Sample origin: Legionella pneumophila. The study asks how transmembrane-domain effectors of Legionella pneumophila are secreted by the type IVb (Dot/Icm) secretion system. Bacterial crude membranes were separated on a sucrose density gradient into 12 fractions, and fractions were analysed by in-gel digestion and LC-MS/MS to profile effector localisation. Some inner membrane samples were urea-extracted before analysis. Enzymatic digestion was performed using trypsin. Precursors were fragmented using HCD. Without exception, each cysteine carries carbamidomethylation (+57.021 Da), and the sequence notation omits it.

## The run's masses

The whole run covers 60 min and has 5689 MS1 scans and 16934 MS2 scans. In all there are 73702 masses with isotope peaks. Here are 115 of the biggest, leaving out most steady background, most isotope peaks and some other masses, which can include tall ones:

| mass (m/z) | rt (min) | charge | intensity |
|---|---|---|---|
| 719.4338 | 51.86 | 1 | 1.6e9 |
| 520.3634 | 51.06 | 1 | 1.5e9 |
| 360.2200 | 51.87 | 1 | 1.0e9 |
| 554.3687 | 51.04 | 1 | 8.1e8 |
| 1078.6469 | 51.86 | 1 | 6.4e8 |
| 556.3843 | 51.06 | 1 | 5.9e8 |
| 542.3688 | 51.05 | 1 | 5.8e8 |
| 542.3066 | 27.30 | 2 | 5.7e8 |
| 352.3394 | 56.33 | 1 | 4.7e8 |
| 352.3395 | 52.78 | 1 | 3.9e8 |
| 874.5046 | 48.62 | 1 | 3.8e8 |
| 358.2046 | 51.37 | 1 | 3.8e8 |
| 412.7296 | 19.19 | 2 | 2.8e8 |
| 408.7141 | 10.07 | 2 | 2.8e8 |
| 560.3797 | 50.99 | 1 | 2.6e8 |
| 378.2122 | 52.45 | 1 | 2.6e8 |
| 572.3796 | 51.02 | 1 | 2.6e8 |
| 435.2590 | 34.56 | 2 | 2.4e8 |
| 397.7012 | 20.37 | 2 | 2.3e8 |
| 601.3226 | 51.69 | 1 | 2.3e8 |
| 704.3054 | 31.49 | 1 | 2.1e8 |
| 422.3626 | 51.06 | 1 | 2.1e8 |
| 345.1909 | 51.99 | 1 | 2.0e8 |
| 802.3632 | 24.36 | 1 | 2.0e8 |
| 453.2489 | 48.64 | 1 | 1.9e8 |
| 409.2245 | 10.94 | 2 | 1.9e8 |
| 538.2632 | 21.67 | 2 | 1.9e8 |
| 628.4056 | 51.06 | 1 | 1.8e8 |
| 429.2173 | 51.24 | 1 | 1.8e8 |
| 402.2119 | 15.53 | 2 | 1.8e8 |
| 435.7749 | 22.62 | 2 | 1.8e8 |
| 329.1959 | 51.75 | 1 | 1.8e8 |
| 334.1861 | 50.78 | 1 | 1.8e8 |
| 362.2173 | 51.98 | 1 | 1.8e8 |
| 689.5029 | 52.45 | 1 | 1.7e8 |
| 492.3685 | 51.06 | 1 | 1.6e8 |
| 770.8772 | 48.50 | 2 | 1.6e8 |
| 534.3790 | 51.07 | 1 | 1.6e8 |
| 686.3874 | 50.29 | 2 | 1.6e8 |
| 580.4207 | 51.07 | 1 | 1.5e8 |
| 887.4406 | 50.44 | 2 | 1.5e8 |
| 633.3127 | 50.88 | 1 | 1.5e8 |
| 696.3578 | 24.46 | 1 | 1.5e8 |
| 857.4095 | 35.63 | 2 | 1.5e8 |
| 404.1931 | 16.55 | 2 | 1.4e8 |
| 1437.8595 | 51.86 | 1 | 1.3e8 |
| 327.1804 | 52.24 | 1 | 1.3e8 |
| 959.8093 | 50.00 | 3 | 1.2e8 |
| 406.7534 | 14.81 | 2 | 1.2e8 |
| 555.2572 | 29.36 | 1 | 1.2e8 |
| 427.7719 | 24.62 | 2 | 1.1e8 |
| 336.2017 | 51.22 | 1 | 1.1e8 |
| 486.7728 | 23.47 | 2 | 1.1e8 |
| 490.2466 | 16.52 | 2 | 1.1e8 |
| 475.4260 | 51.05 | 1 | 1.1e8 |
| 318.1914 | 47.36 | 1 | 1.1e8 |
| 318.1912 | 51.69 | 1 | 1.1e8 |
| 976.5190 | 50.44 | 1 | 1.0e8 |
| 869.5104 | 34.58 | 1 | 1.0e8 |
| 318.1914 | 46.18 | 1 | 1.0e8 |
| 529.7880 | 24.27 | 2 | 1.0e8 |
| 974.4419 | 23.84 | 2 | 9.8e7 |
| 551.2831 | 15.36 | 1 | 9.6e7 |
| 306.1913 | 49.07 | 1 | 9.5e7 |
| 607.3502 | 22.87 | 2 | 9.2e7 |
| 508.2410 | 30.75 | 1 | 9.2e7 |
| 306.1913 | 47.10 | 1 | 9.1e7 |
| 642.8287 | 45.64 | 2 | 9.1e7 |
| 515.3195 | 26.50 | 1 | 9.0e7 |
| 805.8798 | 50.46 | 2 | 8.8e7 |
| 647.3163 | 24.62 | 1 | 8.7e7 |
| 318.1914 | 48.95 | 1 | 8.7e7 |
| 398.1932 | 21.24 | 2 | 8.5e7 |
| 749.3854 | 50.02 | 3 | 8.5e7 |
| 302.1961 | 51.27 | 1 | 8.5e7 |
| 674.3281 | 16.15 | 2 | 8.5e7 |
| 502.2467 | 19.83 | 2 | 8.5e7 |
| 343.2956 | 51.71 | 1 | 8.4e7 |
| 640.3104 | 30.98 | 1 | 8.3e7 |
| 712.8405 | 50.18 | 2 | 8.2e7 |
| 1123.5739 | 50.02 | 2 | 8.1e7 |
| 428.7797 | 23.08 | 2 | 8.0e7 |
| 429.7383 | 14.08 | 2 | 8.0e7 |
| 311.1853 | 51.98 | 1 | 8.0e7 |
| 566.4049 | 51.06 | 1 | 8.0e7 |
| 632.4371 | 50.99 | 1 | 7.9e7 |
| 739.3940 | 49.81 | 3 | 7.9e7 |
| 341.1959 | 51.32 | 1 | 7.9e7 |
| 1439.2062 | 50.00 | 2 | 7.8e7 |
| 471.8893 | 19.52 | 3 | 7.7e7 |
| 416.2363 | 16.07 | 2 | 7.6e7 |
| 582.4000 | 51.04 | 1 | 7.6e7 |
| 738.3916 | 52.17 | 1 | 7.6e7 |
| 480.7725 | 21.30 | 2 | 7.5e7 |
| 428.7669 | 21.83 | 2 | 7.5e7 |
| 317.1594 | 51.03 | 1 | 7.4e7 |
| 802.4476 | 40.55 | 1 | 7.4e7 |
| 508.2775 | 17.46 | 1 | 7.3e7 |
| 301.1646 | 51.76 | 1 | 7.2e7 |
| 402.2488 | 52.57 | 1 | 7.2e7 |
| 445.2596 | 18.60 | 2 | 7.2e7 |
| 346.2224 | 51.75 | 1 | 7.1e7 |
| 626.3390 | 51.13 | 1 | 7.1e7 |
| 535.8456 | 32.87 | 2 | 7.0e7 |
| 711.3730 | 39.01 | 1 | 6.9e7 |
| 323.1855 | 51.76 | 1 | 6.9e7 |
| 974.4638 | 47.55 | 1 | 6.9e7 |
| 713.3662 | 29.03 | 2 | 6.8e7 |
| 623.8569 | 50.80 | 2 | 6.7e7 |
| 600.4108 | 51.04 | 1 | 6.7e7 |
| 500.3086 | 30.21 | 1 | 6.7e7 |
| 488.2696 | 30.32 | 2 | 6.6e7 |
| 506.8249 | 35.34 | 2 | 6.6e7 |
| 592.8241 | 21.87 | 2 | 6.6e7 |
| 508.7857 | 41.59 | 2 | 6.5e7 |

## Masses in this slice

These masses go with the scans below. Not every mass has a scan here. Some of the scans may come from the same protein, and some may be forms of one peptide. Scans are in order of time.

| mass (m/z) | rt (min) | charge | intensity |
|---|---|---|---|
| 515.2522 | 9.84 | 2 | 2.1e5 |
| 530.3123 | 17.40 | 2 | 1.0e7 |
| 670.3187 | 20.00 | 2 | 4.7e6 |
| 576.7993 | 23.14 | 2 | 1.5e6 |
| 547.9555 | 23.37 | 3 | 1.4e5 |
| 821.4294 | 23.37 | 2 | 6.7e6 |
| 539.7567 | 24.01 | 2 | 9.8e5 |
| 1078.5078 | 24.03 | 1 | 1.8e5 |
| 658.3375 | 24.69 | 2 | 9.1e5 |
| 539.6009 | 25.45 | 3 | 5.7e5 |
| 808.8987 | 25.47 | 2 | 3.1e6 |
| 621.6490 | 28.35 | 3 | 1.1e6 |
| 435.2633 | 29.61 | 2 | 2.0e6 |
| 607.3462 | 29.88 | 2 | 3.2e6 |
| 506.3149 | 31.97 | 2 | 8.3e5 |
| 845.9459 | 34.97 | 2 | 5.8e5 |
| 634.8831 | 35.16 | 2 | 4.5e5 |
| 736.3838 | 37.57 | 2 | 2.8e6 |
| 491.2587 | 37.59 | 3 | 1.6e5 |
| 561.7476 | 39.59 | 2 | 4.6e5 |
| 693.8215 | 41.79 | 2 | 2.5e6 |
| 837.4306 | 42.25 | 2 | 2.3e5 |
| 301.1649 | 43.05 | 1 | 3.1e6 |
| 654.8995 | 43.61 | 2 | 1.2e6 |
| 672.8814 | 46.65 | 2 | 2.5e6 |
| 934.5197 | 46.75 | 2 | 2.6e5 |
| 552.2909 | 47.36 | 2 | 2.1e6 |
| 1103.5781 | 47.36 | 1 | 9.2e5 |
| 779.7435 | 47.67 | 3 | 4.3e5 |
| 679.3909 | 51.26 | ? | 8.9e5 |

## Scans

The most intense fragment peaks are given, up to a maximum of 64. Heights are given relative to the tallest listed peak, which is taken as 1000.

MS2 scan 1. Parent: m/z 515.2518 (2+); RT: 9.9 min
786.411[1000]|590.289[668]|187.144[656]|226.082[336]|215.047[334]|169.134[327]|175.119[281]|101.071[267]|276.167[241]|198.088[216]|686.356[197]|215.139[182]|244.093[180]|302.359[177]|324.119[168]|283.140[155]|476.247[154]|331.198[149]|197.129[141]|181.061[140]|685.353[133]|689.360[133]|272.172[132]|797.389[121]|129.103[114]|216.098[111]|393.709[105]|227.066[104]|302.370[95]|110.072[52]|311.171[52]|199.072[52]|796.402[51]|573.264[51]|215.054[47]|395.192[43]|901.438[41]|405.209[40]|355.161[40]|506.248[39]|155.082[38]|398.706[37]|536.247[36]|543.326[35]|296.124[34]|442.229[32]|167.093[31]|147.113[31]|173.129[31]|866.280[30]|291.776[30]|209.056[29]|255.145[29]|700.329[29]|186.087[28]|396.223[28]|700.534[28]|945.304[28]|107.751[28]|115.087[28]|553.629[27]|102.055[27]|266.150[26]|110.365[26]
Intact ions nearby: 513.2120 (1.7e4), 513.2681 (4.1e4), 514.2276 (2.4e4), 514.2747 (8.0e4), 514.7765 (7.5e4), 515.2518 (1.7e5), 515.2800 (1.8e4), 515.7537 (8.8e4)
Assignment: QDPVNAETR
Confidence: 0.99
Source protein: Alpha-2-macroglobulin (JBJ86_02540, A0AAN5T038)
Fragment matches: {"a1": 101.071, "immonium E": 102.055, "PV-CO internal": 169.134, "y1": 175.119, "NA internal": 186.087, "PV internal": 197.129, "a2": 216.098, "b2-H2O": 226.082, "b2-NH3": 227.066, "b2": 244.093, "y2": 276.167, "PVN internal": 311.171, "b3-NH3": 324.119, "y7++": 393.709, "y3": 405.209, "y4": 476.247, "precursor-H2O++": 506.248, "b5-H2O": 536.247, "y5-NH3": 573.264, "y5": 590.289, "y6": 689.360, "y7": 786.411, "y8": 901.438}

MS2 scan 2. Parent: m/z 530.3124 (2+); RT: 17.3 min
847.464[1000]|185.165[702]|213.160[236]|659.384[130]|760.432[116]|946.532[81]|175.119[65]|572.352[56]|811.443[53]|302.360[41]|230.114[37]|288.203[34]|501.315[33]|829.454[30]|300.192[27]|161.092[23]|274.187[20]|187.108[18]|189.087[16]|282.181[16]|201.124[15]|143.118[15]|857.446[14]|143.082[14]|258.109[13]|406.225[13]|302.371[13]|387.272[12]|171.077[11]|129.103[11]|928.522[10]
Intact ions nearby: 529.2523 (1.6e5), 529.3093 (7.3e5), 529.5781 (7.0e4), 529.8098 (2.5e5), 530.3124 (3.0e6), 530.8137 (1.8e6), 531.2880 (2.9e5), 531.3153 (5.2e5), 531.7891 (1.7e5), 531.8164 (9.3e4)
Assignment: IVSTSANIVR
Confidence: 0.99
Source protein: Alpha-2-macroglobulin (JBJ86_02540, A0AAN5T038)
Fragment matches: {"ST-CO internal": 161.092, "ST-H2O internal": 171.077, "y1": 175.119, "a2": 185.165, "VS internal": 187.108, "ST internal": 189.087, "b2": 213.160, "y2": 274.187, "b3-H2O": 282.181, "b3": 300.192, "y3": 387.272, "y4": 501.315, "y5": 572.352, "y6": 659.384, "y7": 760.432, "y8-H2O": 829.454, "y8": 847.464, "y9-H2O": 928.522, "y9": 946.532}

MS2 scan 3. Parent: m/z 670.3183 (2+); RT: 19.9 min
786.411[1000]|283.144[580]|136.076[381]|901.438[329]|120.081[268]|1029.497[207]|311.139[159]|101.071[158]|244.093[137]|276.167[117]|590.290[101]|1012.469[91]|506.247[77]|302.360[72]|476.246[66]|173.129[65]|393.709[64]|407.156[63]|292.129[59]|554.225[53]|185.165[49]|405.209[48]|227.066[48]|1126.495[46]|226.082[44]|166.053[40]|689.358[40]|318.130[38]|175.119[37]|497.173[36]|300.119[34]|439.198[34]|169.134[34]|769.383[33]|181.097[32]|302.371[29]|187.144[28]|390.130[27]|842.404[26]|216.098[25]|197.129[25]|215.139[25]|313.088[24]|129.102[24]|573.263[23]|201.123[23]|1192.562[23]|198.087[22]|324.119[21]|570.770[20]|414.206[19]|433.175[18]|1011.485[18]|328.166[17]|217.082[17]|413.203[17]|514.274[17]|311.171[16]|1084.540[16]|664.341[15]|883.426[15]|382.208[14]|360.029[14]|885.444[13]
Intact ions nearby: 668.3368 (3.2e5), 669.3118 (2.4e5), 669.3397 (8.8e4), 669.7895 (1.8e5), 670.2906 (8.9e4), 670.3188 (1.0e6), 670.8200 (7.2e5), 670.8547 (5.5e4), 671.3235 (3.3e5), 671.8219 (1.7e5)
Compared with scan 1, the neutral mass is about 310.13 Da heavier. Shared peaks include that scan's y2, y3, y4, y5, y6, y7, y7++ and y8. Moved by the same mass: scan 1's b2 to 554.225 (b4 here).
Assignment: FYQDPVNAETR
Confidence: 0.99
Source protein: Alpha-2-macroglobulin (JBJ86_02540, A0AAN5T038)
Fragment matches: {"immonium Q": 101.071, "immonium F": 120.081, "immonium Y": 136.076, "PV-CO internal": 169.134, "y1": 175.119, "PV internal": 197.129, "QD-CO internal": 216.098, "QD internal": 244.093, "y2": 276.167, "a2": 283.144, "YQ internal": 292.129, "b2": 311.139, "PVN internal": 311.171, "PVNA internal": 382.208, "y7++": 393.709, "y3": 405.209, "YQD internal": 407.156, "b3": 439.198, "y4": 476.246, "y9-H2O++": 506.247, "b4": 554.225, "y5-NH3": 573.263, "y5": 590.290, "y6": 689.358, "y7-NH3": 769.383, "y7": 786.411, "y8-H2O": 883.426, "y8": 901.438, "y9-H2O": 1011.485, "y9-NH3": 1012.469, "y9": 1029.497, "y10": 1192.562}

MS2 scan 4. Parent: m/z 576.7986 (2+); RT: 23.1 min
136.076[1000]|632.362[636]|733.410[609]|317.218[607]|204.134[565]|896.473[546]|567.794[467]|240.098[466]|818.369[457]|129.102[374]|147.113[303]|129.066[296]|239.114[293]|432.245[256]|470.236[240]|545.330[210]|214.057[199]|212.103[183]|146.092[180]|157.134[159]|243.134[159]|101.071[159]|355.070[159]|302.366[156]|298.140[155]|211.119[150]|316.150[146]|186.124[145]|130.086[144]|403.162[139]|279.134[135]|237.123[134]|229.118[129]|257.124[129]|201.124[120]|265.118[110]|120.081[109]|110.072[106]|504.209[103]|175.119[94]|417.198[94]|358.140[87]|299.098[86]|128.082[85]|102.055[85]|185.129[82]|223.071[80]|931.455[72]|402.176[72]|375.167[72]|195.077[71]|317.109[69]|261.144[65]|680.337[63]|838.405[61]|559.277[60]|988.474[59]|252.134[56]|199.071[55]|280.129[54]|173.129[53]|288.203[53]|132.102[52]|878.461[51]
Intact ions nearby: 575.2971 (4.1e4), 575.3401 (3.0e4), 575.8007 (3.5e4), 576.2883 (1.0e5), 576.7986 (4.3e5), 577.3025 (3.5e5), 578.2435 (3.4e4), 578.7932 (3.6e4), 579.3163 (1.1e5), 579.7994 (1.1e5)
Assignment: QQYTSLDLGK
Confidence: 0.99
Source protein: Alpha-2-macroglobulin (JBJ86_02540, A0AAN5T038)
Fragment matches: {"a1": 101.071, "y1-H2O": 129.102, "y1-NH3": 130.086, "immonium Y": 136.076, "y1": 147.113, "SL-CO internal": 173.129, "y2-H2O": 186.124, "SL internal": 201.124, "y2": 204.134, "LD internal": 229.118, "YT-CO internal": 237.123, "b2-H2O": 239.114, "b2-NH3": 240.098, "b2": 257.124, "YT internal": 265.118, "SLD-H2O internal": 298.140, "SLD internal": 316.150, "y3": 317.218, "b3-H2O": 402.176, "b3-NH3": 403.162, "TSLD internal": 417.198, "y4": 432.245, "b4-NH3": 504.209, "y5": 545.330, "precursor-H2O++": 567.794, "y6": 632.362, "y7": 733.410, "b7-H2O": 818.369, "y8-H2O": 878.461, "y8": 896.473, "b8-H2O": 931.455, "b9-H2O": 988.474}

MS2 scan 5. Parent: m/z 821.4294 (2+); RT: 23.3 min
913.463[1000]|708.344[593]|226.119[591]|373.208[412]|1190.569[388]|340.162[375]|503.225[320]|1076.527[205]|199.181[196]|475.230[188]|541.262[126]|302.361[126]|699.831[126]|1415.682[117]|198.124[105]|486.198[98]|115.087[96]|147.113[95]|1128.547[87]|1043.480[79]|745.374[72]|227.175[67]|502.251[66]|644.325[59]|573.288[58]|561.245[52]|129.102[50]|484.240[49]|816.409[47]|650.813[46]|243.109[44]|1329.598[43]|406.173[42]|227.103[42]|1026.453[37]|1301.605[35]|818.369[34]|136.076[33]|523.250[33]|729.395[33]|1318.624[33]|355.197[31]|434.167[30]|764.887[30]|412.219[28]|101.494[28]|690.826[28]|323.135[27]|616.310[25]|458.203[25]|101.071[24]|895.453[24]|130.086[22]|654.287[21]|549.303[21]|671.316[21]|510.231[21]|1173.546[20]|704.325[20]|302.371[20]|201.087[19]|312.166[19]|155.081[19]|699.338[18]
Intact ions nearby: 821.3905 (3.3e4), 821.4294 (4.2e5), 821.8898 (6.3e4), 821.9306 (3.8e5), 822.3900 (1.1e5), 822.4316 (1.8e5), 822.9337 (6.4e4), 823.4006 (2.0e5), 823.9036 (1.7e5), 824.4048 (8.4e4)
Assignment: LLPQNYPATAAEPEK
Confidence: 0.99
Source protein: Alpha-2-macroglobulin (JBJ86_02540, A0AAN5T038)
Fragment matches: {"immonium Q": 101.071, "y1-H2O": 129.102, "y1-NH3": 130.086, "immonium Y": 136.076, "y1": 147.113, "PQ-CO internal": 198.124, "a2": 199.181, "AE internal": 201.087, "PQ internal": 226.119, "EP internal": 227.103, "b2": 227.175, "QN internal": 243.109, "PQN internal": 340.162, "y3-H2O": 355.197, "y3": 373.208, "QNY internal": 406.173, "PATAA internal": 412.219, "y4-H2O": 484.240, "y4": 502.251, "PQNY internal": 503.225, "PATAAE internal": 541.262, "b5-NH3": 549.303, "y5": 573.288, "y6": 644.325, "y12-H2O++": 650.813, "PQNYPA internal": 671.316, "y13-H2O++": 699.338, "y13-NH3++": 699.831, "y13++": 708.344, "b6": 729.395, "y7": 745.374, "y14++": 764.887, "y8": 816.409, "y9-H2O": 895.453, "y9": 913.463, "y10": 1076.527, "y11-NH3": 1173.546, "y11": 1190.569, "y12-NH3": 1301.605, "y12": 1318.624, "y13": 1415.682}

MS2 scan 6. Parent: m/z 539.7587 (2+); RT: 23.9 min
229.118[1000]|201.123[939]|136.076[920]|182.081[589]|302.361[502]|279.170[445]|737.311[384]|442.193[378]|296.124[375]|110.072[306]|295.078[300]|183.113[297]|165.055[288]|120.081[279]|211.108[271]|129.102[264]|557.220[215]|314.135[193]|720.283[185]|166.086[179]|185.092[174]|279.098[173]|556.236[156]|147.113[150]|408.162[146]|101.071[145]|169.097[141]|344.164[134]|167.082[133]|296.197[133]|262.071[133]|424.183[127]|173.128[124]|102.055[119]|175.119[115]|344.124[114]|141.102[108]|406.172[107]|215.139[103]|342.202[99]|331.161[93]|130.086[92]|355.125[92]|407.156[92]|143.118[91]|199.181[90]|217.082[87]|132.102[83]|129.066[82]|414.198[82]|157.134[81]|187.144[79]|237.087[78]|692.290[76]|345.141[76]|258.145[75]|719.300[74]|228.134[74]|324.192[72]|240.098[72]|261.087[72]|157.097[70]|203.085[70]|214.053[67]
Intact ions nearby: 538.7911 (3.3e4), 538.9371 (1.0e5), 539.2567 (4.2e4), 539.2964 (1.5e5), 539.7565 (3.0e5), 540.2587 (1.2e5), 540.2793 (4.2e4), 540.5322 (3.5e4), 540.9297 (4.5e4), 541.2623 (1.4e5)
Assignment: EVIPSEQNY
Confidence: 0.99
Source protein: Alpha-2-macroglobulin (JBJ86_02540, A0AAN5T038)
Fragment matches: {"immonium Q": 101.071, "a1": 102.055, "immonium Y": 136.076, "PS-CO internal": 157.097, "PS-H2O internal": 167.082, "y1": 182.081, "PS internal": 185.092, "a2": 201.123, "b2-H2O": 211.108, "SE internal": 217.082, "b2": 229.118, "y2-NH3": 279.098, "y2": 296.124, "PSE internal": 314.135, "b3-H2O": 324.192, "b3": 342.202, "SEQ internal": 345.141, "y3-H2O": 406.172, "y3-NH3": 407.156, "y3": 424.183, "PSEQ internal": 442.193, "PSEQN internal": 556.236, "y6-H2O": 719.300, "y6-NH3": 720.283, "y6": 737.311}

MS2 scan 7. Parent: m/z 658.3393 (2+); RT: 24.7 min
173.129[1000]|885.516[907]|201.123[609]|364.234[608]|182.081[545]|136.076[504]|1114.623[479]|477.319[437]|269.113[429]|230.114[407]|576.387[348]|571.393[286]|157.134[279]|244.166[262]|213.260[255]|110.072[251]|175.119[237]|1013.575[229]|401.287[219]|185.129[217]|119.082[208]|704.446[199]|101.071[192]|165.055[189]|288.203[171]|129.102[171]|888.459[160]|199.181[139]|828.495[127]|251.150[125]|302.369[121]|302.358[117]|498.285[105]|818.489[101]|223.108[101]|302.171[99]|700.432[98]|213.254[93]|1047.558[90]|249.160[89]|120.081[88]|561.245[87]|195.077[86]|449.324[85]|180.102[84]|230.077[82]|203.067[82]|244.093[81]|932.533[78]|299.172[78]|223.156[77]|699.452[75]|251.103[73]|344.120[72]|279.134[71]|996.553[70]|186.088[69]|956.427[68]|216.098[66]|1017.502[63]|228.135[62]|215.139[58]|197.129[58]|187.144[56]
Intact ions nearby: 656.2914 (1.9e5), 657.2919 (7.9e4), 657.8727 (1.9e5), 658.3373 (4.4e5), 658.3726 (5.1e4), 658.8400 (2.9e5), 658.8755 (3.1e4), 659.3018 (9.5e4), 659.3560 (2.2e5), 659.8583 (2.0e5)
Assignment: IIHIVQNNDSY
Confidence: 0.99
Source protein: LysM peptidoglycan-binding domain-containing protein (JBJ86_02200, A0AAN5PEJ2)
Fragment matches: {"immonium Q": 101.071, "immonium H": 110.072, "immonium Y": 136.076, "y1": 182.081, "a2": 199.181, "y2-H2O": 251.103, "y2": 269.113, "NND internal": 344.120, "b3": 364.234, "a4": 449.324, "b4": 477.319, "b5": 576.387, "b6": 704.446, "b7": 818.489, "b8": 932.533, "b9": 1047.558}

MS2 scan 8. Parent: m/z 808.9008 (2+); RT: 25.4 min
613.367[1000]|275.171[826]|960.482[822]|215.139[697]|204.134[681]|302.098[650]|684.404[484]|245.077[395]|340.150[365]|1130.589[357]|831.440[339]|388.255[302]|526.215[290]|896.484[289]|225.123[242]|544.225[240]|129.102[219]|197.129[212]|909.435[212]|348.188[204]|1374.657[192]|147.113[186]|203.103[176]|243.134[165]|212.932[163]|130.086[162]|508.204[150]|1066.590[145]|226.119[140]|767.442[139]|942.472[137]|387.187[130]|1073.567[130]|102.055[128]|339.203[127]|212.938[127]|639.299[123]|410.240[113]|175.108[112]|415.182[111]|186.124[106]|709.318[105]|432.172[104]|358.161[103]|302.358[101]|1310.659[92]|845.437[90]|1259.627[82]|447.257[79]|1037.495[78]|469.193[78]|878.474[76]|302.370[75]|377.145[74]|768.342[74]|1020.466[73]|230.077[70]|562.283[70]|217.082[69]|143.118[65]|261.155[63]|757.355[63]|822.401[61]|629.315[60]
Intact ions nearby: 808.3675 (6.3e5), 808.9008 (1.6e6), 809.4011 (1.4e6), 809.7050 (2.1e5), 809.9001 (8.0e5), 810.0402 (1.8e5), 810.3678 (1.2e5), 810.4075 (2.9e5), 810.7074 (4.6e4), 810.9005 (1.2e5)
Assignment: EIDEGIEM[Oxidation]APQIAGK
Confidence: 0.99
Source protein: Alpha-2-macroglobulin (JBJ86_02540, A0AAN5T038)
Fragment matches: {"a1": 102.055, "y1-H2O": 129.102, "y1-NH3": 130.086, "y1": 147.113, "y2-H2O": 186.124, "y2": 204.134, "a2": 215.139, "DE-CO internal": 217.082, "b2-H2O": 225.123, "PQ internal": 226.119, "b2": 243.134, "DE internal": 245.077, "y3": 275.171, "DEG internal": 302.098, "PQI internal": 339.203, "b3-H2O": 340.150, "b3": 358.161, "y4": 388.255, "APQI internal": 410.240, "IDEG internal": 415.182, "b4-H2O": 469.193, "b5-H2O": 526.215, "b5": 544.225, "y6": 613.367, "b6-H2O": 639.299, "y7": 684.404, "y8-CH4SO": 767.442, "b7-H2O": 768.342, "y8": 831.440, "y9-CH4SO": 896.484, "y9-H2O": 942.472, "y9": 960.482, "y11-CH4SO": 1066.590, "y10": 1073.567, "y11": 1130.589, "y12": 1259.627, "y13-CH4SO": 1310.659, "y13": 1374.657}
Probably co-isolated: TTNDFQSLM[Oxidation]DVSNK, 2+, precursor 808.37. Ions: b2 203.103, y2 261.155, y3 348.188, b4 432.172, y4 447.257, y5 562.283, y6 709.318, y7 822.401, y8 909.435, y9 1037.495

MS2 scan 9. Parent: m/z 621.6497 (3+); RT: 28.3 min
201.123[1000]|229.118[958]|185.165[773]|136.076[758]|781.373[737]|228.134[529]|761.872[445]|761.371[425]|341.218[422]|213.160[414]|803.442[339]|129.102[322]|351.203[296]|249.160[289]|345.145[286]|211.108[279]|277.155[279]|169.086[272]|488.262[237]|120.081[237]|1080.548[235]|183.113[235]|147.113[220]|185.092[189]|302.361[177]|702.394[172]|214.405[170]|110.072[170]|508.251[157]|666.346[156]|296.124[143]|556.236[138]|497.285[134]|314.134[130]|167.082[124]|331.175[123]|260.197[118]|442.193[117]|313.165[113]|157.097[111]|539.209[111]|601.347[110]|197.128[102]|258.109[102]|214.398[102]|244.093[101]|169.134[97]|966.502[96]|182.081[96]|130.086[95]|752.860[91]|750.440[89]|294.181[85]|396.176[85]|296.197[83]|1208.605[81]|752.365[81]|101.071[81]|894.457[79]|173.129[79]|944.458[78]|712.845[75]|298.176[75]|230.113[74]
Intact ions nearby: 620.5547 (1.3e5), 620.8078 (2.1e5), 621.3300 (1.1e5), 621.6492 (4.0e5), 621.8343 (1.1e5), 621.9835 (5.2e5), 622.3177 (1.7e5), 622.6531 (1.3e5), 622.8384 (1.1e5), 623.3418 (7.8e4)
Compared with scan 6, this peptide measures about 784.42 Da heavier. Recurring here: scan 6's b2. Moved by the same mass: scan 6's y1 to 966.502 (y8 here), y2 to 1080.548 (y9 here), y3 to 1208.605 (y10 here).
Assignment: EVIPSEQNYTTLHGFK
Confidence: 0.99
Source protein: Alpha-2-macroglobulin (JBJ86_02540, A0AAN5T038)
Fragment matches: {"immonium Q": 101.071, "immonium H": 110.072, "immonium F": 120.081, "y1-H2O": 129.102, "y1-NH3": 130.086, "immonium Y": 136.076, "y1": 147.113, "PS-CO internal": 157.097, "PS-H2O internal": 167.082, "PS internal": 185.092, "VI-CO internal": 185.165, "a2": 201.123, "b2-H2O": 211.108, "VI internal": 213.160, "b2": 229.118, "EQ-CO internal": 230.113, "EQ internal": 258.109, "y2-NH3": 277.155, "y2": 294.181, "PSE-H2O internal": 296.124, "IPS internal": 298.176, "PSE internal": 314.134, "y3": 351.203, "PSEQ internal": 442.193, "y4": 488.262, "PSEQN internal": 556.236, "y5": 601.347, "y6": 702.394, "y12++": 712.845, "y13-H2O++": 752.365, "y13-NH3++": 752.860, "y13++": 761.371, "y13++ isotope": 761.872, "y7": 803.442, "y8": 966.502, "y9": 1080.548, "y10": 1208.605}

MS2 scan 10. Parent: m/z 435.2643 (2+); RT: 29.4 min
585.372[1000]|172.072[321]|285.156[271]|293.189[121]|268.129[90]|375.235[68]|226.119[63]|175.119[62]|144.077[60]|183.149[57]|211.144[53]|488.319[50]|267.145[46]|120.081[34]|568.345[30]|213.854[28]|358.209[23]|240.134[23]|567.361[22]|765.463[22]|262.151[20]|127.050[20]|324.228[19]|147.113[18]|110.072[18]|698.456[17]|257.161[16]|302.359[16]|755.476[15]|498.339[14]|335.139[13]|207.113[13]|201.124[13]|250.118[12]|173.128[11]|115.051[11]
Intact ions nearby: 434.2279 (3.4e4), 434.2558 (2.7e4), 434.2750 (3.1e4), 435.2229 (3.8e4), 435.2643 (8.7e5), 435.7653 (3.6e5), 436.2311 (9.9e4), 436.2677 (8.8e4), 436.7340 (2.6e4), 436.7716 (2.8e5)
Assignment: NGLPILSR
Confidence: 0.99
Source protein: Alpha-2-macroglobulin (JBJ86_02540, A0AAN5T038)
Fragment matches: {"a2": 144.077, "b2": 172.072, "LS-CO internal": 173.128, "y1": 175.119, "LP-CO internal": 183.149, "LS internal": 201.124, "LP internal": 211.144, "a3": 257.161, "y2": 262.151, "b3-H2O": 267.145, "b3-NH3": 268.129, "b3": 285.156, "y5++": 293.189, "LPI internal": 324.228, "y3-NH3": 358.209, "y3": 375.235, "y4": 488.319, "y5-H2O": 567.361, "y5-NH3": 568.345, "y5": 585.372, "y6": 698.456, "y7": 755.476}

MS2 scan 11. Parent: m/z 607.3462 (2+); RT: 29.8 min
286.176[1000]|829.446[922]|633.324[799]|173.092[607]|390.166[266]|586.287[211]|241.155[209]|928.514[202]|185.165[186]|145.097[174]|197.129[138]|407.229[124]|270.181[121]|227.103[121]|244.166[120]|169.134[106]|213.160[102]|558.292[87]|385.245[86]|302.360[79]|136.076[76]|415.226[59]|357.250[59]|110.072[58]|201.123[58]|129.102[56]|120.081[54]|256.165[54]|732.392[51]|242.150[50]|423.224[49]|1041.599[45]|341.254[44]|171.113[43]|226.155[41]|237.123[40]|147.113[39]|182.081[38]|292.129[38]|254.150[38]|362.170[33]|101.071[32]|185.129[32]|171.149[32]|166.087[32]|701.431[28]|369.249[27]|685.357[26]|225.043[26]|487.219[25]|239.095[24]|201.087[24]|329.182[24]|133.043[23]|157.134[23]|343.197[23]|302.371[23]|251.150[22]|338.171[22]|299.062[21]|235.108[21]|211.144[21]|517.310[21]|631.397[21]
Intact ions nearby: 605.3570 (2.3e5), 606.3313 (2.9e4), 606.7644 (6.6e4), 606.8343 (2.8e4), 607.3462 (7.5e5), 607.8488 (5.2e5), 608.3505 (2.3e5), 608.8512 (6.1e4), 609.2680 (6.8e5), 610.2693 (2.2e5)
Assignment: TAIVPVPEYPK
Confidence: 0.99
Source protein: Alpha-2-macroglobulin (JBJ86_02540, A0AAN5T038)
Fragment matches: {"y1-H2O": 129.102, "immonium Y": 136.076, "a2": 145.097, "y1": 147.113, "AI-CO internal": 157.134, "VP-CO internal": 169.134, "b2": 173.092, "AI internal": 185.129, "IV-CO internal": 185.165, "VP internal": 197.129, "IV internal": 213.160, "y2-H2O": 226.155, "PE internal": 227.103, "y2": 244.166, "b3": 286.176, "a4": 357.250, "b4": 385.245, "PEY internal": 390.166, "y3": 407.229, "y7++": 415.226, "PVPE internal": 423.224, "PEYP internal": 487.219, "PVPEY internal": 586.287, "y5": 633.324, "y6": 732.392, "y7": 829.446, "y8": 928.514, "y9": 1041.599}

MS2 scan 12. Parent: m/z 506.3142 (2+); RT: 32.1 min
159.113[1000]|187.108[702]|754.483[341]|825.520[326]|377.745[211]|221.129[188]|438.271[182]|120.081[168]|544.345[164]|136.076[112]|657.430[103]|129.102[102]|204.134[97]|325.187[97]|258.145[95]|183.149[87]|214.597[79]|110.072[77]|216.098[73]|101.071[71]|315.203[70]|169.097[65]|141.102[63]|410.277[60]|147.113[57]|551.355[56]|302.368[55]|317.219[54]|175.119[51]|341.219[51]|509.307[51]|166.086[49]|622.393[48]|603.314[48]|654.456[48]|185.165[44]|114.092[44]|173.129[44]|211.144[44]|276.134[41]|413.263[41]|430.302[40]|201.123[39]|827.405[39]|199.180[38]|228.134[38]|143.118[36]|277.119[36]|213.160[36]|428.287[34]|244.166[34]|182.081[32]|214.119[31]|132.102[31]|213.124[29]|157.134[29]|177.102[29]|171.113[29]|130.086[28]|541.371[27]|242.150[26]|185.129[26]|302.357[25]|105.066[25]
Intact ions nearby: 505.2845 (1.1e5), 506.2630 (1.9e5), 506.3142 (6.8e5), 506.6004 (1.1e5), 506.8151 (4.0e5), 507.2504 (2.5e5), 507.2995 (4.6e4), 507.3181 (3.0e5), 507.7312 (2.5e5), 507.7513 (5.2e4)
Assignment: SVAPINLIGK
Confidence: 0.99
Source protein: Alpha-2-macroglobulin (JBJ86_02540, A0AAN5T038)
Fragment matches: {"y1-H2O": 129.102, "y1-NH3": 130.086, "VA-CO internal": 143.118, "y1": 147.113, "a2": 159.113, "b2-H2O": 169.097, "VA internal": 171.113, "PI-CO internal": 183.149, "b2": 187.108, "y2": 204.134, "PI internal": 211.144, "IN internal": 228.134, "b3": 258.145, "y3": 317.219, "PIN internal": 325.187, "INL internal": 341.219, "y7++": 377.745, "y8++": 413.263, "y4": 430.302, "PINL internal": 438.271, "y5": 544.345, "PINLI internal": 551.355, "y6": 657.430, "y7": 754.483, "y8": 825.520}

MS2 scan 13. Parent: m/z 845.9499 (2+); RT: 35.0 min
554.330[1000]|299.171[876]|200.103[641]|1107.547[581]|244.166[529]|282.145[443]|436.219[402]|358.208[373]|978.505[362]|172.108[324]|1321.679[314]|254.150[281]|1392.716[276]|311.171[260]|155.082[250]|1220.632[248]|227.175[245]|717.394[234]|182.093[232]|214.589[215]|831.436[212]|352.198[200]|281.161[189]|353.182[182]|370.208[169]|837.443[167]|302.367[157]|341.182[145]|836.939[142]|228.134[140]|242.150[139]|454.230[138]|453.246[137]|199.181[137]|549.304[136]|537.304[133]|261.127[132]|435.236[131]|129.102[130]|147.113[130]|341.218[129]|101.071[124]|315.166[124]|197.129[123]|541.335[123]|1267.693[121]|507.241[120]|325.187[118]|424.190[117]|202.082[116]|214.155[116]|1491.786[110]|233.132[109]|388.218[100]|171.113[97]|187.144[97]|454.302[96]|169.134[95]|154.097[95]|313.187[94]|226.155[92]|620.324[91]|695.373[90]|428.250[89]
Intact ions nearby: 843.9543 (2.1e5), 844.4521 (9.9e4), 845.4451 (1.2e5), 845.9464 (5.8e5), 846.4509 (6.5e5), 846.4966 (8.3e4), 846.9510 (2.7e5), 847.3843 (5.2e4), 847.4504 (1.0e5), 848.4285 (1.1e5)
Assignment: QAVATIEFNYPVNPK
Confidence: 0.90
Source protein: Alpha-2-macroglobulin (JBJ86_02540, A0AAN5T038)
Fragment matches: {"a1": 101.071, "y1-H2O": 129.102, "y1": 147.113, "PV-CO internal": 169.134, "AV internal": 171.113, "a2": 172.108, "b2-H2O": 182.093, "PV internal": 197.129, "b2": 200.103, "y2-H2O": 226.155, "AVA internal": 242.150, "y2": 244.166, "b3-H2O": 281.161, "b3-NH3": 282.145, "b3": 299.171, "PVN internal": 311.171, "y3-NH3": 341.182, "b4-H2O": 352.198, "b4-NH3": 353.182, "y3": 358.208, "b4": 370.208, "b5-H2O": 453.246, "b5-NH3": 454.230, "y5-NH3": 537.304, "y5": 554.330, "b7-H2O": 695.373, "y6": 717.394, "y7": 831.436, "precursor-H2O++": 836.939, "precursor-H2O++ isotope": 837.443, "y8": 978.505, "y9": 1107.547, "y10": 1220.632, "y11": 1321.679, "y12": 1392.716, "y13": 1491.786}

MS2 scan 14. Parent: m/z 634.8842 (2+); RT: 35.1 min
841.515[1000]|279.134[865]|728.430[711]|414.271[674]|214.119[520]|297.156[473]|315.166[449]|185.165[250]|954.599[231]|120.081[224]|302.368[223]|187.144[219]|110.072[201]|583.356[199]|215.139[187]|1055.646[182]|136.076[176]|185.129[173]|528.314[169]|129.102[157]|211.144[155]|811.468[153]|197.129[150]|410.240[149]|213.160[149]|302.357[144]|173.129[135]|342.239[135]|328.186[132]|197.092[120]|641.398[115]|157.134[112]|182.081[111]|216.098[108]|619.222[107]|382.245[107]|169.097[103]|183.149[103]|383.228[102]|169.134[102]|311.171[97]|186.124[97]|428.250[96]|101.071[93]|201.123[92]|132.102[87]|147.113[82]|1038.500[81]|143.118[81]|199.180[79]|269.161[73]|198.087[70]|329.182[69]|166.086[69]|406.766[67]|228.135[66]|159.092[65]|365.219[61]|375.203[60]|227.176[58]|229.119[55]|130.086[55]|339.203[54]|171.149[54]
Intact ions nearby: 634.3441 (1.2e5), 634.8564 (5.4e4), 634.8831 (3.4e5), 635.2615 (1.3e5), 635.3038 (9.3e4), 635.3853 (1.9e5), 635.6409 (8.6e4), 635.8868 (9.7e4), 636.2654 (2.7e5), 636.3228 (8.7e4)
Assignment: VNTIISLNPGLK
Confidence: 0.99
Source protein: LysM peptidoglycan-binding domain-containing protein (JBJ86_02200, A0AAN5PEJ2)
Fragment matches: {"y1-H2O": 129.102, "y1-NH3": 130.086, "y1": 147.113, "IS-CO internal": 173.129, "a2": 186.124, "TI-CO internal": 187.144, "b2-NH3": 197.092, "TI-H2O internal": 197.129, "NT-H2O internal": 198.087, "II-CO internal": 199.180, "IS internal": 201.123, "b2": 214.119, "TI internal": 215.139, "NT internal": 216.098, "II internal": 227.176, "LN internal": 228.135, "b3-H2O": 297.156, "NTI-H2O internal": 311.171, "b3": 315.166, "NTI internal": 329.182, "b4-H2O": 410.240, "y4": 414.271, "b4": 428.250, "y5": 528.314, "y6": 641.398, "y7": 728.430, "y8": 841.515, "y9": 954.599, "y10": 1055.646}

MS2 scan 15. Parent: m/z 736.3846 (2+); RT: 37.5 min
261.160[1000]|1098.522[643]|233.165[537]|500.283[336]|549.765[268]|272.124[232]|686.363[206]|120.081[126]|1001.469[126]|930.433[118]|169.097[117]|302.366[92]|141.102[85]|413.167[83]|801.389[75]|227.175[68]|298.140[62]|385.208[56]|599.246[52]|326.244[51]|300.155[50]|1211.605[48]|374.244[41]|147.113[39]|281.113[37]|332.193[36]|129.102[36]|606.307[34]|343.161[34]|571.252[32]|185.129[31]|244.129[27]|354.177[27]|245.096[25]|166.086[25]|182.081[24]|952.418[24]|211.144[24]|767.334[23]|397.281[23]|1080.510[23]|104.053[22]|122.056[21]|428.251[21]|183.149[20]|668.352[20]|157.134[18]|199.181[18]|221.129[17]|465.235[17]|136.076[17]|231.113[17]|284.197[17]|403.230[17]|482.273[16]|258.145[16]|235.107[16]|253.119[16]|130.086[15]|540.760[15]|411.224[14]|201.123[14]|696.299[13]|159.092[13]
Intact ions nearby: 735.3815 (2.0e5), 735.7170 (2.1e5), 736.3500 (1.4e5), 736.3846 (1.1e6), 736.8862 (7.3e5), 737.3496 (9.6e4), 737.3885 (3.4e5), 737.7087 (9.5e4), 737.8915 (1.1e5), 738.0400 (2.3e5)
Assignment: IFIPAEDWPAGQK
Confidence: 0.99
Source protein: Alpha-2-macroglobulin (JBJ86_02540, A0AAN5T038)
Fragment matches: {"immonium F": 120.081, "y1-H2O": 129.102, "y1-NH3": 130.086, "PA-CO internal": 141.102, "y1": 147.113, "immonium W": 159.092, "PA internal": 169.097, "IP-CO internal": 183.149, "IP internal": 211.144, "a2": 233.165, "y2-NH3": 258.145, "b2": 261.160, "PAE internal": 298.140, "y3": 332.193, "PAGQ internal": 354.177, "b3": 374.244, "y4": 403.230, "IPAE internal": 411.224, "PAED internal": 413.167, "y5": 500.283, "y10-H2O++": 540.760, "y10++": 549.765, "PAEDW internal": 599.246, "y11++": 606.307, "y6": 686.363, "PAEDWP internal": 696.299, "y7": 801.389, "y8": 930.433, "y9": 1001.469, "y10-H2O": 1080.510, "y10": 1098.522, "y11": 1211.605}

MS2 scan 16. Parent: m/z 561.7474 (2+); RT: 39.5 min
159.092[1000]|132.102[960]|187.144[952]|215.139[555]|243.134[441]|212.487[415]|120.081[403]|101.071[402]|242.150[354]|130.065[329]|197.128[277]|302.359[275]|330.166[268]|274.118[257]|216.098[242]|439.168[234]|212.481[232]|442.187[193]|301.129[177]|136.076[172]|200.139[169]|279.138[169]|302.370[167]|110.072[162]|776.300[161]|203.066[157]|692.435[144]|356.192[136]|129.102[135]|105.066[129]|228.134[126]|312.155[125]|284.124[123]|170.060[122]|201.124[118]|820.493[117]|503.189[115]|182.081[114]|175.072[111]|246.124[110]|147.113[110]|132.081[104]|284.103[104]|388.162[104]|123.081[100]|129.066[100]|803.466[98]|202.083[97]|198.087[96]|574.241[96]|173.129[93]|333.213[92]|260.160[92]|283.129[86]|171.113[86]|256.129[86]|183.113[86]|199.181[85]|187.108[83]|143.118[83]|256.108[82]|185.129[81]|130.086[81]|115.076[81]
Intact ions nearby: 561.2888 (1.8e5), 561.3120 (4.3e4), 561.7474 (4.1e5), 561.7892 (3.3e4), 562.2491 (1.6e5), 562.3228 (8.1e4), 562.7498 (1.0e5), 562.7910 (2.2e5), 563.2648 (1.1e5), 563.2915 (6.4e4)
Assignment: WSWNSDSQL
Confidence: 0.99
Source protein: Alpha-2-macroglobulin (JBJ86_02540, A0AAN5T038)
Fragment matches: {"immonium Q": 101.071, "y1": 132.102, "immonium W": 159.092, "y2-H2O": 242.150, "y2-NH3": 243.134, "a2": 246.124, "b2-H2O": 256.108, "y2": 260.160, "b2": 274.118, "y3-NH3": 330.166, "SWN internal": 388.162, "b3-H2O": 442.187, "WNSD internal": 503.189, "b4": 574.241, "b6": 776.300}

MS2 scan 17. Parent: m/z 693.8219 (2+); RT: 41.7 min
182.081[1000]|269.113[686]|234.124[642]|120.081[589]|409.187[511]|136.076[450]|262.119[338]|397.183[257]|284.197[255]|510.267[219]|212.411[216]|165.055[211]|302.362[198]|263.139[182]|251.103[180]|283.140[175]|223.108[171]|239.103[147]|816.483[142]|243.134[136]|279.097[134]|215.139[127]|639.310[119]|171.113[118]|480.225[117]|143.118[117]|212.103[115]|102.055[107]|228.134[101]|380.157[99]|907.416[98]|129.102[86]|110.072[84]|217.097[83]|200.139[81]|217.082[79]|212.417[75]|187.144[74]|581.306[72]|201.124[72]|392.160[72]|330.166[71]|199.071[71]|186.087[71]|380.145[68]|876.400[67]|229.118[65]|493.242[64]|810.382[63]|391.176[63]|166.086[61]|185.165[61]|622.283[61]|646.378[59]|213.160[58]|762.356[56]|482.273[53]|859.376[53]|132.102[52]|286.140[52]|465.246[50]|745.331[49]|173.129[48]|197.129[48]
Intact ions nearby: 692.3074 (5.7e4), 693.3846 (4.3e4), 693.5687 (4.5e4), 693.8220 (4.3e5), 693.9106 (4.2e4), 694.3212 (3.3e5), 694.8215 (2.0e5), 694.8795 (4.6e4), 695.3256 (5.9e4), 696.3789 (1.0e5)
Assignment: NFFAPNANIESY
Confidence: 0.99
Source protein: Alpha-2-macroglobulin (JBJ86_02540, A0AAN5T038)
Fragment matches: {"immonium E": 102.055, "immonium F": 120.081, "immonium Y": 136.076, "y1": 182.081, "NA internal": 186.087, "ES-H2O internal": 199.071, "NI-CO internal": 200.139, "PN internal": 212.103, "IE-CO internal": 215.139, "ES internal": 217.082, "NI internal": 228.134, "a2": 234.124, "IE internal": 243.134, "y2-H2O": 251.103, "b2": 262.119, "y2": 269.113, "APN internal": 283.140, "IES internal": 330.166, "y3-H2O": 380.145, "b3-H2O": 391.176, "b3-NH3": 392.160, "PNAN internal": 397.183, "b3": 409.187, "b4": 480.225, "PNANI internal": 510.267, "PNANIE internal": 639.310, "b7-NH3": 745.331, "b7": 762.356, "b8-NH3": 859.376, "b8": 876.400, "y8": 907.416}

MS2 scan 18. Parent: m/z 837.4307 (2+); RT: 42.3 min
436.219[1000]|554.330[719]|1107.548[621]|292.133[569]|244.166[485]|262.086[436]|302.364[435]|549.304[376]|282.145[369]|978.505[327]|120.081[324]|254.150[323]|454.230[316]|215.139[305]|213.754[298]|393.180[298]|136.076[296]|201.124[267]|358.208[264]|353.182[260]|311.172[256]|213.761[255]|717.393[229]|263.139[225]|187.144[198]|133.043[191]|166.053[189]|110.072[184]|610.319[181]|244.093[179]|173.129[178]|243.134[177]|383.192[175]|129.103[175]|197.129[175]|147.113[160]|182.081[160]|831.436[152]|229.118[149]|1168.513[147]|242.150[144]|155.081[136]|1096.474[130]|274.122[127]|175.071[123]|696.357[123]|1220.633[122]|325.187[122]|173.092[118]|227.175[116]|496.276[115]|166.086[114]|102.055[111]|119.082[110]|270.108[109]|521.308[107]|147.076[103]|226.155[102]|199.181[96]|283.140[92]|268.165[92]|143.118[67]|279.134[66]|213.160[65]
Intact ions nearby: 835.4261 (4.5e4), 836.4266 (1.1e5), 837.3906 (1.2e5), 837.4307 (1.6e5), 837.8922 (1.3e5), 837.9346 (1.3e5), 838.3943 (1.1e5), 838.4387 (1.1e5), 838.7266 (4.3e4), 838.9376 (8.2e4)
Relative to scan 13, the neutral mass is about 17.04 Da lighter. Recurring here: scan 13's y2, y3, y5, y6, y7, y8, y9 and y10.
Assignment: [Gln->pyro-Glu]-QAVATIEFNYPVNPK
Confidence: 0.99
Source protein: Alpha-2-macroglobulin (JBJ86_02540, A0AAN5T038)
Fragment matches: {"immonium E": 102.055, "immonium F": 120.081, "y1-H2O": 129.103, "immonium Y": 136.076, "y1": 147.113, "a2": 155.081, "AT internal": 173.092, "TI-CO internal": 187.144, "PV internal": 197.129, "TI internal": 215.139, "y2-H2O": 226.155, "AVA internal": 242.150, "IE internal": 243.134, "y2": 244.166, "a3": 254.150, "b3": 282.145, "PVN internal": 311.172, "a4": 325.187, "b4": 353.182, "y3": 358.208, "b5-H2O": 436.219, "b5": 454.230, "b6-H2O": 549.304, "y5": 554.330, "b7": 696.357, "y6": 717.393, "y7": 831.436, "y8": 978.505, "y9": 1107.548, "y10": 1220.633}

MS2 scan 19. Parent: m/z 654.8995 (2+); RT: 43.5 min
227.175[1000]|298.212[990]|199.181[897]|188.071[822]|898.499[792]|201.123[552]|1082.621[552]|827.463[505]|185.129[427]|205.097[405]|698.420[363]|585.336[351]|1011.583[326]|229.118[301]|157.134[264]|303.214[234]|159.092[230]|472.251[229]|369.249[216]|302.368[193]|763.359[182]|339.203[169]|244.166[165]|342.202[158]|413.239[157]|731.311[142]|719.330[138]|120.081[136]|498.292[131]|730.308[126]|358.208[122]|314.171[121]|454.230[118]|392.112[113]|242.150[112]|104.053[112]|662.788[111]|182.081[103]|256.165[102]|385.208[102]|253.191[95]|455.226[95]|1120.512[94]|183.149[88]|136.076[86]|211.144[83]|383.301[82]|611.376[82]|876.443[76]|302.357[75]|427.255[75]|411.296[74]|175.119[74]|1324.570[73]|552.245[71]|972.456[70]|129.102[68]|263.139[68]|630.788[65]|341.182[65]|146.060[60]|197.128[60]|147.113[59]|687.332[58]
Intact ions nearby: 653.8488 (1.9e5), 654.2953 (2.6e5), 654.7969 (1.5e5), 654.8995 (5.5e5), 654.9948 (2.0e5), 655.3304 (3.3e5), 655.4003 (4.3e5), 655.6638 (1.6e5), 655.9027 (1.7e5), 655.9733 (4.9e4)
Assignment: LLALAEIINNPK
Confidence: 0.99
Source protein: LysM peptidoglycan-binding domain-containing protein (JBJ86_02200, A0AAN5PEJ2)
Fragment matches: {"y1-H2O": 129.102, "y1": 147.113, "LA-CO internal": 157.134, "LA internal": 185.129, "a2": 199.181, "b2": 227.175, "y2": 244.166, "ALA internal": 256.165, "b3": 298.212, "LAE internal": 314.171, "y3-NH3": 341.182, "y3": 358.208, "LALA internal": 369.249, "a4": 383.301, "ALAE internal": 385.208, "b4": 411.296, "LAEI internal": 427.255, "y4-NH3": 455.226, "y4": 472.251, "y5": 585.336, "b6": 611.376, "y6": 698.420, "y7": 827.463, "y8": 898.499, "y9": 1011.583, "y10": 1082.621}

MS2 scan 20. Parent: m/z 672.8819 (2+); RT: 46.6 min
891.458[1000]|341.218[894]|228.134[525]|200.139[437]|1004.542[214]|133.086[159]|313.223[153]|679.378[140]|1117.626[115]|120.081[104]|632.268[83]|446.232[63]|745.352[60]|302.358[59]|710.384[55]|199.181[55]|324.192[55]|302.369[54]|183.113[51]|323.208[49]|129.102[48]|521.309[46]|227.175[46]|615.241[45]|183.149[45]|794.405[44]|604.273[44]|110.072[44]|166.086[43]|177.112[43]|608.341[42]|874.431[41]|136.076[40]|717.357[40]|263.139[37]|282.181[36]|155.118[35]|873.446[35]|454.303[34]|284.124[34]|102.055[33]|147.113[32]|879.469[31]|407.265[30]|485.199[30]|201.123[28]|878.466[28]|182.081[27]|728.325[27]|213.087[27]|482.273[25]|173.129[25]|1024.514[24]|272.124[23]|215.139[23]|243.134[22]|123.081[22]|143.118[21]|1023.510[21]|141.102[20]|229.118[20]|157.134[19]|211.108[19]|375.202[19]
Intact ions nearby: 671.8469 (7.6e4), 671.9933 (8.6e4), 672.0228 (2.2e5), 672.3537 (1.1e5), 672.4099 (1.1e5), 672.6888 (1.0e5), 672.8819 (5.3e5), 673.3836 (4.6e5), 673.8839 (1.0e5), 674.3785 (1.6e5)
Assignment: NLLIPDASNFLK
Confidence: 0.99
Source protein: Alpha-2-macroglobulin (JBJ86_02540, A0AAN5T038)
Fragment matches: {"immonium F": 120.081, "y1-H2O": 129.102, "y1": 147.113, "LL-CO internal": 199.181, "a2": 200.139, "b2-NH3": 211.108, "PD internal": 213.087, "LL internal": 227.175, "b2": 228.134, "PDA internal": 284.124, "a3": 313.223, "b3-H2O": 323.208, "b3-NH3": 324.192, "b3": 341.218, "NFL internal": 375.202, "y3": 407.265, "y8++": 446.232, "b4": 454.303, "PDASN internal": 485.199, "y4": 521.309, "y5": 608.341, "PDASNF internal": 632.268, "y6": 679.378, "y7": 794.405, "y8-H2O": 873.446, "y8-NH3": 874.431, "y8": 891.458, "y9": 1004.542, "y10": 1117.626}

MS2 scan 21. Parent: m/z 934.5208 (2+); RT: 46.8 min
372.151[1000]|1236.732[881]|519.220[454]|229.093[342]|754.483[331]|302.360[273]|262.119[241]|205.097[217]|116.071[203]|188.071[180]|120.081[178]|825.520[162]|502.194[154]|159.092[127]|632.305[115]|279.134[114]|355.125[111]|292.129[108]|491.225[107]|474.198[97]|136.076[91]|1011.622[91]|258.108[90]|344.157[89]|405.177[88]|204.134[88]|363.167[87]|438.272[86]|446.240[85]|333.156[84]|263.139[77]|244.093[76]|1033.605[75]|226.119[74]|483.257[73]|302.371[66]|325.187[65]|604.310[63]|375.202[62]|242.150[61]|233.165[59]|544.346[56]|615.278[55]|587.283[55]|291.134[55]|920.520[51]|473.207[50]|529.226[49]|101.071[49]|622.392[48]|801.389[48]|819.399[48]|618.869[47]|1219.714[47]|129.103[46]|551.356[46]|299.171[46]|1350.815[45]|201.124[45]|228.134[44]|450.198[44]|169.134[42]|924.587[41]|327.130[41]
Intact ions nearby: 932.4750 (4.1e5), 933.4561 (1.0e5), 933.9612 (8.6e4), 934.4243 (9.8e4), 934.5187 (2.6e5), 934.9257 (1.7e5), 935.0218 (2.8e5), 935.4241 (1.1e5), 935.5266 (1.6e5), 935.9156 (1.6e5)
Relative to scan 12, the neutral mass is about 856.41 Da heavier. Shared peaks include scan 12's y2, y5, y7 and y8.
Assignment: NNE[Methyl]FIPQSVAPINLIGK
Confidence: 0.90
Source protein: Alpha-2-macroglobulin (JBJ86_02540, A0AAN5T038)
Fragment matches: {"immonium Q": 101.071, "immonium F": 120.081, "y1-H2O": 129.103, "y2": 204.134, "PQ internal": 226.119, "IN internal": 228.134, "b2": 229.093, "NE[Methyl] internal": 258.108, "E[Methyl]F-CO internal": 263.139, "E[Methyl]F internal": 291.134, "PIN internal": 325.187, "a3": 344.157, "b3-NH3": 355.125, "b3": 372.151, "NE[Methyl]F internal": 405.177, "PINL internal": 438.272, "PQSVA internal": 483.257, "a4": 491.225, "b4-NH3": 502.194, "b4": 519.220, "y5": 544.346, "PINLI internal": 551.356, "a5": 604.310, "b5-NH3": 615.278, "y12++": 618.869, "b5": 632.305, "y7": 754.483, "y8": 825.520, "y9": 924.587, "y10": 1011.622, "y12-NH3": 1219.714, "y12": 1236.732}

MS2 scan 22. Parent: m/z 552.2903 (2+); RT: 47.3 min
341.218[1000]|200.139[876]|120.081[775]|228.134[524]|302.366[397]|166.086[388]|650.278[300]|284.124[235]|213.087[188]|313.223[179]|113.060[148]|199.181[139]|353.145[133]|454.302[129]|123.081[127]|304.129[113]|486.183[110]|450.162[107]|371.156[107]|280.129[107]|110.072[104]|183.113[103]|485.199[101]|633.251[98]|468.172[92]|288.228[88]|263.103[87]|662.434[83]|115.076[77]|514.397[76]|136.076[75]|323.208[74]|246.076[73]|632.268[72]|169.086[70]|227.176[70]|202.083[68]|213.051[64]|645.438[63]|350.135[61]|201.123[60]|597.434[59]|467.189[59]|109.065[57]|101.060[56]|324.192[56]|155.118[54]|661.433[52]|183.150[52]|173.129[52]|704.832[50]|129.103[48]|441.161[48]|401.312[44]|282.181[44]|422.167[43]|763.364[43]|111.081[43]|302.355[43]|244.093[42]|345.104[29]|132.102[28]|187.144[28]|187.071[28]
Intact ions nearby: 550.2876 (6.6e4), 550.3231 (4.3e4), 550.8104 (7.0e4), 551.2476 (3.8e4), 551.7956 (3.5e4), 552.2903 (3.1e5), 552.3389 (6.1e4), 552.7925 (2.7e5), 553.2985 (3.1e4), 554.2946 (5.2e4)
Relative to scan 20, this peptide measures about 241.18 Da lighter. Recurring here: scan 20's b2, b3 and b4. Shifted by that mass: scan 20's y3 to 166.086 (y1 here), y4 to 280.129 (y2 here), y8 to 650.278 (y6 here), y9 to 763.364 (y7 here).
Assignment: NLLIPDASNF
Confidence: 0.99
Source protein: Alpha-2-macroglobulin (JBJ86_02540, A0AAN5T038)
Fragment matches: {"immonium F": 120.081, "y1": 166.086, "DA internal": 187.071, "LL-CO internal": 199.181, "a2": 200.139, "SN internal": 202.083, "PD internal": 213.087, "LL internal": 227.176, "b2": 228.134, "y2-NH3": 263.103, "y2": 280.129, "PDA internal": 284.124, "a3": 313.223, "b3-H2O": 323.208, "b3-NH3": 324.192, "b3": 341.218, "y3-NH3": 350.135, "PDAS internal": 371.156, "b4": 454.302, "PDASN internal": 485.199, "y6-H2O": 632.268, "y6-NH3": 633.251, "y6": 650.278, "y7": 763.364}

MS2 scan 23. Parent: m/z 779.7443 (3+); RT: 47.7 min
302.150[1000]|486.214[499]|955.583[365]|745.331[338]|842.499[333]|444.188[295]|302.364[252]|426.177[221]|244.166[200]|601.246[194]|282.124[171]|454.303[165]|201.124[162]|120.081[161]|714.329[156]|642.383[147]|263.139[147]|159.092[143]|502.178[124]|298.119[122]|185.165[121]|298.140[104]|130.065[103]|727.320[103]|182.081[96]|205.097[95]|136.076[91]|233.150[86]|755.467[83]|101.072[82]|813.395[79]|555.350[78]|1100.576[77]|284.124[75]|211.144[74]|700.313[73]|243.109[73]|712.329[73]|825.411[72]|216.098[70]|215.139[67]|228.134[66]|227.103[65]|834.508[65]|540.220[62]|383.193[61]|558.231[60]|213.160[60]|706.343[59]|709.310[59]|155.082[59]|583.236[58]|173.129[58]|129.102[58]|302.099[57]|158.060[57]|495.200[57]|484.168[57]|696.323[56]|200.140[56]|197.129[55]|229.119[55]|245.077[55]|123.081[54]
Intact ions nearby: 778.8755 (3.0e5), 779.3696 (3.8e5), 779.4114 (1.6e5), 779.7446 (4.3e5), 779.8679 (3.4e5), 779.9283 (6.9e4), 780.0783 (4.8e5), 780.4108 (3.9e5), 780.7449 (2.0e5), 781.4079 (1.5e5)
Assignment: EWQNPGEVTNNILSLSTPLPK
Confidence: 0.90
Source protein: Alpha-2-macroglobulin (JBJ86_02540, A0AAN5T038)
Fragment matches: {"immonium Q": 101.072, "y1-H2O": 129.102, "immonium W": 159.092, "y2": 244.166, "PGE internal": 284.124, "b2-H2O": 298.119, "PGEV internal": 383.193, "b3-H2O": 426.177, "b3": 444.188, "y4": 454.303, "b4-H2O": 540.220, "y5": 555.350, "b4": 558.231, "y6": 642.383, "y7": 755.467, "y8": 842.499, "y9": 955.583}

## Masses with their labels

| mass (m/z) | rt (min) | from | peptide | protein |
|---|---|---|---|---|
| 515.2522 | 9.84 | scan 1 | QDPVNAETR | Alpha-2-macroglobulin (A0AAN5T038) |
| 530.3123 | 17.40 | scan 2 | IVSTSANIVR | Alpha-2-macroglobulin (A0AAN5T038) |
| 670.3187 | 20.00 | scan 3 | FYQDPVNAETR | Alpha-2-macroglobulin (A0AAN5T038) |
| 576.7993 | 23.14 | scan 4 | QQYTSLDLGK | Alpha-2-macroglobulin (A0AAN5T038) |
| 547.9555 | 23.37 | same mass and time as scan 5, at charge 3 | LLPQNYPATAAEPEK | Alpha-2-macroglobulin (A0AAN5T038) |
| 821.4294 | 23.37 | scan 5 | LLPQNYPATAAEPEK | Alpha-2-macroglobulin (A0AAN5T038) |
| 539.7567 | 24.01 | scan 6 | EVIPSEQNY | Alpha-2-macroglobulin (A0AAN5T038) |
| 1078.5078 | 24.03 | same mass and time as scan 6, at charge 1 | EVIPSEQNY | Alpha-2-macroglobulin (A0AAN5T038) |
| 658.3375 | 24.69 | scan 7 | IIHIVQNNDSY | LysM peptidoglycan-binding domain-containing protein (A0AAN5PEJ2) |
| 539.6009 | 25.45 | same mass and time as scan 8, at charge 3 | EIDEGIEM[Oxidation]APQIAGK | Alpha-2-macroglobulin (A0AAN5T038) |
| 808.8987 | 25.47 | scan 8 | EIDEGIEM[Oxidation]APQIAGK | Alpha-2-macroglobulin (A0AAN5T038) |
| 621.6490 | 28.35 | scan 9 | EVIPSEQNYTTLHGFK | Alpha-2-macroglobulin (A0AAN5T038) |
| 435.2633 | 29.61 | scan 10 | NGLPILSR | Alpha-2-macroglobulin (A0AAN5T038) |
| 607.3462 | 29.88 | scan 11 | TAIVPVPEYPK | Alpha-2-macroglobulin (A0AAN5T038) |
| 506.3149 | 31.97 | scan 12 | SVAPINLIGK | Alpha-2-macroglobulin (A0AAN5T038) |
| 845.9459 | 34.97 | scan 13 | QAVATIEFNYPVNPK | Alpha-2-macroglobulin (A0AAN5T038) |
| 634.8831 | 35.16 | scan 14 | VNTIISLNPGLK | LysM peptidoglycan-binding domain-containing protein (A0AAN5PEJ2) |
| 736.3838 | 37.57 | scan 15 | IFIPAEDWPAGQK | Alpha-2-macroglobulin (A0AAN5T038) |
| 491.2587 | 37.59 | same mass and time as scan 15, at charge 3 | IFIPAEDWPAGQK | Alpha-2-macroglobulin (A0AAN5T038) |
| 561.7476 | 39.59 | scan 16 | WSWNSDSQL | Alpha-2-macroglobulin (A0AAN5T038) |
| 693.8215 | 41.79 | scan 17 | NFFAPNANIESY | Alpha-2-macroglobulin (A0AAN5T038) |
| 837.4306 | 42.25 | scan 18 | [Gln->pyro-Glu]-QAVATIEFNYPVNPK | Alpha-2-macroglobulin (A0AAN5T038) |
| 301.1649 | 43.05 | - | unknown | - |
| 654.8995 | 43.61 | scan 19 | LLALAEIINNPK | LysM peptidoglycan-binding domain-containing protein (A0AAN5PEJ2) |
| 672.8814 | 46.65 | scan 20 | NLLIPDASNFLK | Alpha-2-macroglobulin (A0AAN5T038) |
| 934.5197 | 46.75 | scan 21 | NNE[Methyl]FIPQSVAPINLIGK | Alpha-2-macroglobulin (A0AAN5T038) |
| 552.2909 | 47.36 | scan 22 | NLLIPDASNF | Alpha-2-macroglobulin (A0AAN5T038) |
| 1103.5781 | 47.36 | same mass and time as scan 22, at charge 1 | NLLIPDASNF | Alpha-2-macroglobulin (A0AAN5T038) |
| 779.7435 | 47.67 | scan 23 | EWQNPGEVTNNILSLSTPLPK | Alpha-2-macroglobulin (A0AAN5T038) |
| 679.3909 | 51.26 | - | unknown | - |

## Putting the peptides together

- Scans 1, 2, 3, 4, 5, 6, 8, 9, 10, 11, 12, 13, 15, 16, 17, 18, 20, 21, 22 and 23: 19 peptides of Alpha-2-macroglobulin (JBJ86_02540, A0AAN5T038). These scans cover residues 105-158, 166-177, 195-220, 298-319, 350-364, 368-404, 434-444, 529-538 and 617-624 of its 1921 residues.
- Scans 7, 14 and 19: 3 peptides of LysM peptidoglycan-binding domain-containing protein (JBJ86_02200, A0AAN5PEJ2). These scans cover residues 209-220, 381-391 and 454-465 of its 479 residues.